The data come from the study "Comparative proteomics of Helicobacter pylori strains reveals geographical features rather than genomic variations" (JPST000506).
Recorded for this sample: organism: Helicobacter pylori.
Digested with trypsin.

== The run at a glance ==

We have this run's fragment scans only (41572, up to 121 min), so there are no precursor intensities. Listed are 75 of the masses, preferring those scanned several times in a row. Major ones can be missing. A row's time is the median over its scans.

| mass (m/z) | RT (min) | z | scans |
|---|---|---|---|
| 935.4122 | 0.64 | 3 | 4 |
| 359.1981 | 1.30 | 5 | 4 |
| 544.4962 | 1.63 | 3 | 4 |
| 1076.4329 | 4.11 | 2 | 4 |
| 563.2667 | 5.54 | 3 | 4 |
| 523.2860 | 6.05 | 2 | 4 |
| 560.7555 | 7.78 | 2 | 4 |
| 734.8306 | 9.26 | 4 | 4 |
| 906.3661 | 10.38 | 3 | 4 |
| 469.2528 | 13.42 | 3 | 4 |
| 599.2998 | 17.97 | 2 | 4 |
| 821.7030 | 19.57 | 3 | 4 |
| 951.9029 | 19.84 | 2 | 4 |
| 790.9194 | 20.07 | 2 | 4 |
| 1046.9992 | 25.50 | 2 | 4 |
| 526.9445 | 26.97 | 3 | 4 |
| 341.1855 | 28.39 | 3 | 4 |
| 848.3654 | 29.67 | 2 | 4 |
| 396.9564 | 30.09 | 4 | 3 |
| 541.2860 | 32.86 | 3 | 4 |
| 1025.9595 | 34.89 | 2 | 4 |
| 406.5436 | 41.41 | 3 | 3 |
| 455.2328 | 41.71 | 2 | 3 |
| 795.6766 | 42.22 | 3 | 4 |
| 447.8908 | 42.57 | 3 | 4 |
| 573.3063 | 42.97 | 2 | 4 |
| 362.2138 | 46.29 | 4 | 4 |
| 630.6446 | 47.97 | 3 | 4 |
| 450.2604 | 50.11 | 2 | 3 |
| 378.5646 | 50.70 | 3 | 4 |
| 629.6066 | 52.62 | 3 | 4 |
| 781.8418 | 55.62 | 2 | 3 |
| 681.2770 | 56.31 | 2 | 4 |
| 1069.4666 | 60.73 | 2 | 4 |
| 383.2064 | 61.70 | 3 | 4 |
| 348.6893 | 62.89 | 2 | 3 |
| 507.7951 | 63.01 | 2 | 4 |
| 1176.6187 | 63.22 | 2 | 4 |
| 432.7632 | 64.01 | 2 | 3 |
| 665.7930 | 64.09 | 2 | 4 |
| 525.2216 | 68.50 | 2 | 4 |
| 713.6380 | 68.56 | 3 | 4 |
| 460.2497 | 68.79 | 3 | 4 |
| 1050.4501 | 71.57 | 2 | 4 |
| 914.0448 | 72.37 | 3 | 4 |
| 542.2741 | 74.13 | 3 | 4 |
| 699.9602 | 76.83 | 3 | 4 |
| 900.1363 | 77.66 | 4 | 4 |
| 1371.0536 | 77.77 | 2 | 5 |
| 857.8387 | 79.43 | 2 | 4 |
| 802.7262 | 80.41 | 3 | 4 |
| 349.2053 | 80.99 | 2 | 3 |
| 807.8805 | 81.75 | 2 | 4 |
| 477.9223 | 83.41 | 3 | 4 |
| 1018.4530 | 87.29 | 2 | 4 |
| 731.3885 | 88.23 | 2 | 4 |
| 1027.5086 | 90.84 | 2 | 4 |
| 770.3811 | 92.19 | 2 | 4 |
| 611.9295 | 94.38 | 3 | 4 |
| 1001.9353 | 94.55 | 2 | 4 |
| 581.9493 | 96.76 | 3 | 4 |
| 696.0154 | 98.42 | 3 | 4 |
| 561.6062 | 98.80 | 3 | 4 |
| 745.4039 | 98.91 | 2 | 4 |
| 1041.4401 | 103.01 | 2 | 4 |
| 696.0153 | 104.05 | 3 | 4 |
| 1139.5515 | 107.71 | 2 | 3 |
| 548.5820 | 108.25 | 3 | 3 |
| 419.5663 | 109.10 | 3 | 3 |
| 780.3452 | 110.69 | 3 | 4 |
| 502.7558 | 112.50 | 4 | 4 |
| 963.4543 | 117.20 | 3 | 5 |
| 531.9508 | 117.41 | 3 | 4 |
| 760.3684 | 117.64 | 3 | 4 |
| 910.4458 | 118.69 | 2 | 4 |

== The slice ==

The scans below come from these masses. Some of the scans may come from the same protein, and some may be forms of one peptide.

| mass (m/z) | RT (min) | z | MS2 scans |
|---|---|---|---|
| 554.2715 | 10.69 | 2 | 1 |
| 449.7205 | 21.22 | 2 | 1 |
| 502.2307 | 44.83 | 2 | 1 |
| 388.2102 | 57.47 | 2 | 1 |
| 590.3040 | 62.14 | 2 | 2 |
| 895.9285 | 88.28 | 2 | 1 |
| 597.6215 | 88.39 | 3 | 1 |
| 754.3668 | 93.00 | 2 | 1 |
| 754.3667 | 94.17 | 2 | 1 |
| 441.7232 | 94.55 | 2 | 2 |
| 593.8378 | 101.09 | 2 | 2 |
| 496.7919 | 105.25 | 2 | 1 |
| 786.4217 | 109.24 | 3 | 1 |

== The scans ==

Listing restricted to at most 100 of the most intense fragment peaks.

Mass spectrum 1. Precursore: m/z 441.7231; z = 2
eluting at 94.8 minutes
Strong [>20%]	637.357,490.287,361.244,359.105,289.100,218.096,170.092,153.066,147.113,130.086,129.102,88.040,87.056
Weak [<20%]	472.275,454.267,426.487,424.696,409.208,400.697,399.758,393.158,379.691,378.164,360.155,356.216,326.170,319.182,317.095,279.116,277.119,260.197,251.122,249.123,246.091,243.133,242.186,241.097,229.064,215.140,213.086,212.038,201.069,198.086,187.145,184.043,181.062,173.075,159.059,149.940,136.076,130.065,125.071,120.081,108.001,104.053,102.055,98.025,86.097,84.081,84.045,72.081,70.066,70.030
Candidate: NMFETLK
Certainty: 98%
Fragment ions: 84.05 (imm(E-H2O)); 84.08 (imm(K-NH3)); 86.10 (imm(L/I)); 87.06 (a1); 102.06 (imm(E)); 104.05 (imm(M)); 120.08 (imm(F)); 129.10 (y1-H2O); 130.09 (y1-NH3); 147.11 (y1); 187.15 (int(TL-CO)); 215.14 (int(TL)); 218.10 (a2); 229.06 (b2-NH3); 242.19 (y2-H2O); 246.09 (b2); 249.12 (int(FE-CO)); 251.12 (int(MF-CO)); 260.20 (y2); 277.12 (int(FE)); 279.12 (int(MF)); 319.18 (y5(2+)); 360.16 (int(FET-H2O)); 361.24 (y3); 378.16 (int(FET)); 393.16 (b3); 472.28 (y4-H2O); 490.29 (y4); 637.36 (y5)

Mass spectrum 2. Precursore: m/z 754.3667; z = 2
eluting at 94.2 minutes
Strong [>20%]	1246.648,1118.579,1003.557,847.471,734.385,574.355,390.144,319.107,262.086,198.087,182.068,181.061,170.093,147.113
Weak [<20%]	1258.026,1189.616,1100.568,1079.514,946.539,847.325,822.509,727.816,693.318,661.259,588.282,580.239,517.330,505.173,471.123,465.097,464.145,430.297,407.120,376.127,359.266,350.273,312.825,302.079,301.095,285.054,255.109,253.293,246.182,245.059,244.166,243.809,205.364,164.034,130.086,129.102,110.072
Candidate: [Carbamidomethyl]-GM[Oxidation]GADGVIC[Carbamidomethyl]GSALVK
Certainty: 75%
Fragment ions: 129.10 (y1-H2O); 130.09 (y1-NH3); 147.11 (y1); 198.09 (b2-CH4SO); 246.18 (y2); 255.11 (b3-CH4SO); 262.09 (b2); 301.10 (b3-H2O); 319.11 (b3); 359.27 (y3); 376.13 (int(C[Carbamidomethyl]GSA)); 390.14 (b4); 430.30 (y4); 505.17 (b5); 517.33 (y5); 574.36 (y6); 661.26 (b7); 734.39 (y7); 847.47 (y8); 946.54 (y9); 1003.56 (y10); 1100.57 (y11-H2O); 1118.58 (y11); 1189.62 (y12); 1246.65 (y13)

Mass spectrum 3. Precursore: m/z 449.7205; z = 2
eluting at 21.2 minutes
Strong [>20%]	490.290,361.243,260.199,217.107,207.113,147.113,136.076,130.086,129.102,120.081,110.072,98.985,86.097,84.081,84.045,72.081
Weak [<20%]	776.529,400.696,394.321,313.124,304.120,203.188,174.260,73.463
Against scan 1, the neutral mass is about 15.99 Da heavier. The peaks in common include that scan's y1, y2, y3 and y4.
Candidate: NM[Oxidation]FETLK
Certainty: 98%
Fragment ions: 84.05 (imm(E-H2O)); 84.08 (imm(K-NH3)); 86.10 (imm(L/I)); 120.08 (imm(F)); 129.10 (y1-H2O); 130.09 (y1-NH3); 147.11 (y1); 260.20 (y2); 361.24 (y3); 490.29 (y4)

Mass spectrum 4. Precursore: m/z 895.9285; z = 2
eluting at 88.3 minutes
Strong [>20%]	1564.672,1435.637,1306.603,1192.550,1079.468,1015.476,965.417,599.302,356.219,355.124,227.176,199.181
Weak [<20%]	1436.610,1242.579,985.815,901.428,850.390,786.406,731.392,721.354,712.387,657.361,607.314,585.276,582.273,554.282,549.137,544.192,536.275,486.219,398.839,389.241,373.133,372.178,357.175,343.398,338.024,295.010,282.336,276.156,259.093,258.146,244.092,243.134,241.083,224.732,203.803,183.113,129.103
Candidate: IIEENLNDENAM[Oxidation]LEK
Certainty: 98%
Fragment ions: 129.10 (y1-H2O); 199.18 (a2); 227.18 (b2); 241.08 (int(EE-H2O)); 243.13 (int(IE)); 244.09 (int(EN)); 258.15 (y2-H2O); 259.09 (int(EE)); 276.16 (y2); 355.12 (int(EEN-H2O)); 356.22 (b3); 357.18 (int(ENL)); 372.18 (int(IEE)); 373.13 (int(EEN)); 389.24 (y3); 486.22 (int(IEEN)); 536.28 (y4); 582.27 (b5-NH3); 599.30 (b5); 607.31 (y5); 657.36 (y6-CH4SO); 712.39 (b6); 721.35 (y6); 850.39 (y7); 901.43 (y8-CH4SO); 965.42 (y8); 1015.48 (y9-CH4SO); 1079.47 (y9); 1192.55 (y10); 1306.60 (y11); 1435.64 (y12); 1564.67 (y13)

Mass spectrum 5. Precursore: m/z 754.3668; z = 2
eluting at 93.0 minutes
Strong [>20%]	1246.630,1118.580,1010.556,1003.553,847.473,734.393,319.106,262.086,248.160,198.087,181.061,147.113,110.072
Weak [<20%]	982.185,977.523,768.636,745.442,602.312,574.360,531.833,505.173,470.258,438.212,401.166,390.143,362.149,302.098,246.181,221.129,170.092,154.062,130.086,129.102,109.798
Candidate: [Carbamidomethyl]-GM[Oxidation]GADGVIC[Carbamidomethyl]GSALVK
Certainty: 85%
Fragment ions: 129.10 (y1-H2O); 130.09 (y1-NH3); 147.11 (y1); 198.09 (b2-CH4SO); 246.18 (y2); 262.09 (b2); 319.11 (b3); 362.15 (a4); 390.14 (b4); 505.17 (b5); 574.36 (y6); 734.39 (y7); 847.47 (y8); 1003.55 (y10); 1118.58 (y11); 1246.63 (y13)

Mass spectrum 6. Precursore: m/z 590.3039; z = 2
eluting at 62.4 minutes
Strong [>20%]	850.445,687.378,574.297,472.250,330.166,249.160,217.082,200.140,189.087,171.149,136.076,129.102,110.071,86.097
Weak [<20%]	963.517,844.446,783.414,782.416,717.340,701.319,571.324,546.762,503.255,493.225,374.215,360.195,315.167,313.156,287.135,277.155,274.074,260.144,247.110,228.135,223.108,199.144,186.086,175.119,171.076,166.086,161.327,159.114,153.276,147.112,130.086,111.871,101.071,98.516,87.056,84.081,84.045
Candidate: SEIYIAEAGAR
Certainty: 99%
Fragment ions: 84.05 (imm(E-H2O)); 86.10 (imm(L/I)); 136.08 (imm(Y)); 175.12 (y1); 189.09 (a2); 217.08 (b2); 249.16 (int(IY-CO)); 277.16 (int(IY)); 330.17 (b3); 374.22 (y4); 493.23 (b4); 503.26 (y5); 574.30 (y6); 687.38 (y7); 850.45 (y8); 963.52 (y9)

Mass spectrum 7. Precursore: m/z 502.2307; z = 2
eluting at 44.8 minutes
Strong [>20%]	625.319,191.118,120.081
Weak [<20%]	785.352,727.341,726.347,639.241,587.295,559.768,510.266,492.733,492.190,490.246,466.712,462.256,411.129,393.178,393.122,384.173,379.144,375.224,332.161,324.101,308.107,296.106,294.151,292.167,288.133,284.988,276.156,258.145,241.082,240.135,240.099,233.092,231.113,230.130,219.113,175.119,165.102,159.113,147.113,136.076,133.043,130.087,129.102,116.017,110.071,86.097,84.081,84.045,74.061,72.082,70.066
Candidate: AFC[Carbamidomethyl]YSVEK
Certainty: 99%
Fragment ions: 72.08 (imm(V)); 84.05 (imm(E-H2O)); 84.08 (imm(K-NH3)); 120.08 (imm(F)); 129.10 (y1-H2O); 130.09 (y1-NH3); 133.04 (imm(C(cam))); 136.08 (imm(Y)); 147.11 (y1); 191.12 (a2); 219.11 (b2); 258.15 (y2-H2O); 276.16 (y2); 296.11 (int(C[Carbamidomethyl]Y-CO)); 308.11 (int(FC[Carbamidomethyl])); 324.10 (int(C[Carbamidomethyl]Y)); 375.22 (y3); 379.14 (b3); 384.17 (y6-H2O(2+)); 393.18 (y6(2+)); 462.26 (y4); 466.71 (y7(2+)); 625.32 (y5); 785.35 (y6)

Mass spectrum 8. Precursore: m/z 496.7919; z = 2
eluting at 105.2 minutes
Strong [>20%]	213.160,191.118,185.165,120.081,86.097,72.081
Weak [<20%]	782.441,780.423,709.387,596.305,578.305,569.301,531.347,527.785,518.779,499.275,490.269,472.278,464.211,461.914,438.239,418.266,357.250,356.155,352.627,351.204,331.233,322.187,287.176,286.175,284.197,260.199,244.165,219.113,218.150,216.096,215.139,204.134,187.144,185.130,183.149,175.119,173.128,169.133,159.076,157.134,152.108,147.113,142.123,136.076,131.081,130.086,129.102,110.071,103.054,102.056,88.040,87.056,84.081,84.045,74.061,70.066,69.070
Candidate: VIAITGSFGK
Certainty: 99%
Fragment ions: 72.08 (imm(V)); 74.06 (imm(T)); 84.08 (imm(K-NH3)); 86.10 (imm(L/I)); 120.08 (imm(F)); 129.10 (y1-H2O); 130.09 (y1-NH3); 131.08 (int(TG-CO)); 147.11 (y1); 157.13 (int(IA-CO)); 159.08 (int(TG)); 185.13 (int(IA)); 185.17 (a2); 187.14 (int(IT-CO)); 204.13 (y2); 213.16 (b2); 215.14 (int(IT)); 284.20 (b3); 286.18 (int(AIT)); 351.20 (y3); 438.24 (y4); 596.31 (y6); 709.39 (y7); 780.42 (y8)

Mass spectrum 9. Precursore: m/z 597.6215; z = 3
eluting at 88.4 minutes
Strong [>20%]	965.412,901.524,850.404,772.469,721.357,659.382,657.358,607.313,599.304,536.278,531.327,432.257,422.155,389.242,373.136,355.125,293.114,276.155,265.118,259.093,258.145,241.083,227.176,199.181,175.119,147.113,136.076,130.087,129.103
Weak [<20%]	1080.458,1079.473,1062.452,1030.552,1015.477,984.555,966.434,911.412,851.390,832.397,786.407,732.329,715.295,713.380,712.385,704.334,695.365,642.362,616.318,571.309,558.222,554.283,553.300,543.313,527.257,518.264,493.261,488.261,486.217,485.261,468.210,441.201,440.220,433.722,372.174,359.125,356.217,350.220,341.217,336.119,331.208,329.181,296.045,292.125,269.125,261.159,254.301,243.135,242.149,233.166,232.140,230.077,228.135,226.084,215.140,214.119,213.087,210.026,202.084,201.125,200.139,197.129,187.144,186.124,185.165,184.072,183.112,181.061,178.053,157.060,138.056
Same neutral mass as scan 4, at another charge and at about the same time. Recurring here: that scan's y2, y3, y4, y5, y6, y7, y8 and y9.
Candidate: IIEENLNDENAM[Oxidation]LEK
Certainty: 99%
Fragment ions: 129.10 (y1-H2O); 130.09 (y1-NH3); 147.11 (y1); 199.18 (a2); 227.18 (b2); 258.15 (y2-H2O); 276.16 (y2); 355.13 (int(EEN-H2O)); 356.22 (b3); 373.14 (int(EEN)); 389.24 (y3); 485.26 (b4); 486.22 (int(IEEN)); 518.26 (y4-H2O); 536.28 (y4); 543.31 (y5-CH4SO); 571.31 (a5); 599.30 (b5); 607.31 (y5); 657.36 (y6-CH4SO); 695.37 (b6-NH3); 704.33 (y6-NH3); 712.39 (b6); 721.36 (y6); 832.40 (y7-H2O); 850.40 (y7); 965.41 (y8); 1015.48 (y9-CH4SO); 1062.45 (y9-NH3); 1079.47 (y9)

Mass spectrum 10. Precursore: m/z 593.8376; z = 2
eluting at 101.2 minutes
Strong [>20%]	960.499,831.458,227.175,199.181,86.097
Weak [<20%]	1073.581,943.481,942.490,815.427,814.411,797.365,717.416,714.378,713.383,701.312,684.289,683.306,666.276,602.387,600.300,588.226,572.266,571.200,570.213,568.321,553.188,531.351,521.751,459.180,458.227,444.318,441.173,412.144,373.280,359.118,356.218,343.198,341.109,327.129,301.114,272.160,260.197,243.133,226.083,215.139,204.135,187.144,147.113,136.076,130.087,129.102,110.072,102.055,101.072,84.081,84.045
Candidate: ILENDASAIIK
Certainty: 99%
Fragment ions: 84.05 (imm(E-H2O)); 84.08 (imm(K-NH3)); 86.10 (imm(L/I)); 102.06 (imm(E)); 129.10 (y1-H2O); 130.09 (y1-NH3); 147.11 (y1); 199.18 (a2); 215.14 (int(LE-CO)); 227.18 (b2); 243.13 (int(LE)); 260.20 (y2); 272.16 (int(SAI)); 301.11 (int(NDA)); 341.11 (int(END-H2O)); 343.20 (int(ASAI)); 356.22 (b3); 359.12 (int(END)); 373.28 (y3); 444.32 (y4); 531.35 (y5); 602.39 (y6); 717.42 (y7); 797.37 (b8-NH3); 831.46 (y8); 942.49 (y9-H2O); 943.48 (y9-NH3); 960.50 (y9); 1073.58 (y10)

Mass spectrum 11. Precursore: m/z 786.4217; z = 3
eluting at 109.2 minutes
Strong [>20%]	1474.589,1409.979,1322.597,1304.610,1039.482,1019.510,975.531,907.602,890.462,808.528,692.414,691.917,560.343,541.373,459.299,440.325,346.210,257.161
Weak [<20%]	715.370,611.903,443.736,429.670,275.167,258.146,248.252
Candidate: KVIVTPGLVESNTESNETLAQK
Certainty: 90%
Fragment ions: 257.16 (y2-H2O); 258.15 (y2-NH3); 346.21 (y3); 440.33 (b4); 459.30 (y4); 541.37 (b5); 560.34 (y5); 808.53 (b8); 890.46 (y8); 907.60 (b9); 1019.51 (y9); 1304.61 (y12-NH3)

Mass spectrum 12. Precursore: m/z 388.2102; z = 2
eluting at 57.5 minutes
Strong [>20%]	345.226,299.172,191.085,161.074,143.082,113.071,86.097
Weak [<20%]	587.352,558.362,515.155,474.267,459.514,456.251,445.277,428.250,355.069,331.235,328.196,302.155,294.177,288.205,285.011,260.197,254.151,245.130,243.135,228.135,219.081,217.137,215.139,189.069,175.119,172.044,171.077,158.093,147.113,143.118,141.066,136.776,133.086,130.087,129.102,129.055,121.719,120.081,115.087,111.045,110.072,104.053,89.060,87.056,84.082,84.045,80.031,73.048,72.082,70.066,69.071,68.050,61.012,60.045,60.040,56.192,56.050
Candidate: GMLEGIR
Certainty: 98%
Fragment ions: 84.05 (imm(E-H2O)); 86.10 (imm(L/I)); 104.05 (imm(M)); 158.09 (y1-NH3); 161.07 (a2); 175.12 (y1); 189.07 (b2); 288.21 (y2); 294.18 (y5(2+)); 302.16 (b3); 328.20 (y3-NH3); 345.23 (y3); 456.25 (y4-H2O); 474.27 (y4); 587.35 (y5)

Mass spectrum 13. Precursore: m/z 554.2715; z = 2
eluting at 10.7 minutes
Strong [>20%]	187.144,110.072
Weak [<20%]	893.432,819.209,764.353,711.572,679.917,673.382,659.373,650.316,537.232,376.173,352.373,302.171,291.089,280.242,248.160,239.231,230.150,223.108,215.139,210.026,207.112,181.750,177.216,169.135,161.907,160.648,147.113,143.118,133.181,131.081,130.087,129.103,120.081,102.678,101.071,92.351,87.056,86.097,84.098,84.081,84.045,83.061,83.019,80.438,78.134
Candidate: TLENIC[Carbamidomethyl]ETK
Certainty: 99%
Fragment ions: 84.05 (imm(E-H2O)); 84.08 (imm(K-NH3)); 86.10 (imm(L/I)); 87.06 (imm(N)); 129.10 (y1-H2O); 130.09 (y1-NH3); 147.11 (y1); 187.14 (a2); 215.14 (b2); 230.15 (y2-H2O); 248.16 (y2); 537.23 (y4); 650.32 (y5); 764.35 (y6)

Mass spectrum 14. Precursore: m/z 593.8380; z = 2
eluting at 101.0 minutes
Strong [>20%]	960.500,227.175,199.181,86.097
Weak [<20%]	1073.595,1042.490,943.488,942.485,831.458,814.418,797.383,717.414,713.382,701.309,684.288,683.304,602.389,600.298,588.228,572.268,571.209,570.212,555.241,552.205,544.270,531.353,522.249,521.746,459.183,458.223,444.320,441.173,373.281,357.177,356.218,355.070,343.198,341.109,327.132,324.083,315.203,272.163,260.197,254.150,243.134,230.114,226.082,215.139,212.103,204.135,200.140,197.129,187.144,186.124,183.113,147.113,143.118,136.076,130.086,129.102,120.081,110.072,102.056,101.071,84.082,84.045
The same precursor as scan 10 and at about the same time. Shared peaks include that scan's y2, y3, y4, y5, y6, y7, y8 and y9.
Candidate: ILENDASAIIK
Certainty: 99%
Fragment ions: 84.05 (imm(E-H2O)); 84.08 (imm(K-NH3)); 86.10 (imm(L/I)); 102.06 (imm(E)); 129.10 (y1-H2O); 130.09 (y1-NH3); 147.11 (y1); 199.18 (a2); 212.10 (int(ASA-H2O)); 215.14 (int(LE-CO)); 227.18 (b2); 230.11 (int(ASA)); 243.13 (int(LE)); 254.15 (int(SAI-H2O)); 260.20 (y2); 272.16 (int(SAI)); 343.20 (int(ASAI)); 356.22 (b3); 357.18 (int(LEN)); 373.28 (y3); 444.32 (y4); 531.35 (y5); 602.39 (y6); 717.41 (y7); 831.46 (y8); 942.49 (y9-H2O); 943.49 (y9-H2O isotope); 960.50 (y9)

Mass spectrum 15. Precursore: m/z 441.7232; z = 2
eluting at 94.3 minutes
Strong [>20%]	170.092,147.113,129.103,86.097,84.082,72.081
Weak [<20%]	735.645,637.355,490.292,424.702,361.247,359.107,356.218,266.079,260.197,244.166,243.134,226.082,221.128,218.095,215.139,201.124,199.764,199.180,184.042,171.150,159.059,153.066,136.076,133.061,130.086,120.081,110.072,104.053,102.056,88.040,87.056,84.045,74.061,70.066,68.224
Same precursor as scan 1. The peaks in common include that scan's y1, y2, y3, y4 and y5.
Candidate: NMFETLK
Certainty: 98%
Fragment ions: 74.06 (imm(T)); 84.05 (imm(E-H2O)); 84.08 (imm(K-NH3)); 86.10 (imm(L/I)); 87.06 (a1); 102.06 (imm(E)); 104.05 (imm(M)); 120.08 (imm(F)); 129.10 (y1-H2O); 130.09 (y1-NH3); 147.11 (y1); 215.14 (int(TL)); 218.10 (a2); 260.20 (y2); 361.25 (y3); 490.29 (y4); 637.36 (y5)

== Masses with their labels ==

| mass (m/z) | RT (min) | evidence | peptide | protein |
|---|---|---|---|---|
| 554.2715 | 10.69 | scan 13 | TLENIC[Carbamidomethyl]ETK | UDP-MurNac-pentapeptide presynthetase MurF (A0A1Q9J9S4) |
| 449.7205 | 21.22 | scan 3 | NM[Oxidation]FETLK | trpA |
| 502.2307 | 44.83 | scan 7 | AFC[Carbamidomethyl]YSVEK | UDP-MurNac-pentapeptide presynthetase MurF (A0A1Q9J9S4) |
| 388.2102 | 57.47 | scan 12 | GMLEGIR | UDP-MurNac-pentapeptide presynthetase MurF (A0A1Q9J9S4) |
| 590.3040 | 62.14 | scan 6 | SEIYIAEAGAR | UDP-MurNac-pentapeptide presynthetase MurF (A0A1Q9J9S4) |
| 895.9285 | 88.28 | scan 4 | IIEENLNDENAM[Oxidation]LEK | trpA |
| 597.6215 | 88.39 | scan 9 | IIEENLNDENAM[Oxidation]LEK | trpA |
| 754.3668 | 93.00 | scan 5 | [Carbamidomethyl]-GM[Oxidation]GADGVIC[Carbamidomethyl]GSALVK | trpA |
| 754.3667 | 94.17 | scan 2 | [Carbamidomethyl]-GM[Oxidation]GADGVIC[Carbamidomethyl]GSALVK (uncertain) | trpA, if the peptide is right |
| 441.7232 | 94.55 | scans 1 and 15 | NMFETLK | trpA |
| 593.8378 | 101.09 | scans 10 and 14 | ILENDASAIIK | trpA |
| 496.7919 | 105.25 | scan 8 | VIAITGSFGK | UDP-MurNac-pentapeptide presynthetase MurF (A0A1Q9J9S4) |
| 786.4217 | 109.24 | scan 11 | KVIVTPGLVESNTESNETLAQK | UDP-MurNac-pentapeptide presynthetase MurF (A0A1Q9J9S4) |

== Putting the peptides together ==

- Scans 1, 3, 4, 5, 9, 10, 14 and 15: 4 peptides of Tryptophan synthase alpha chain (trpA, A0A7K1NZY8). These scans cover residues 5-11, 186-196 and 223-252 of its 262 residues. Scan 2 may belong here too.
- Scans 6, 7, 8, 11, 12 and 13: 6 peptides of UDP-MurNac-pentapeptide presynthetase MurF (BIZ48_04145, A0A1Q9J9S4). These scans cover residues 170-179, 221-231, 263-271, 283-290, 396-402 and 411-432 of its 493 residues.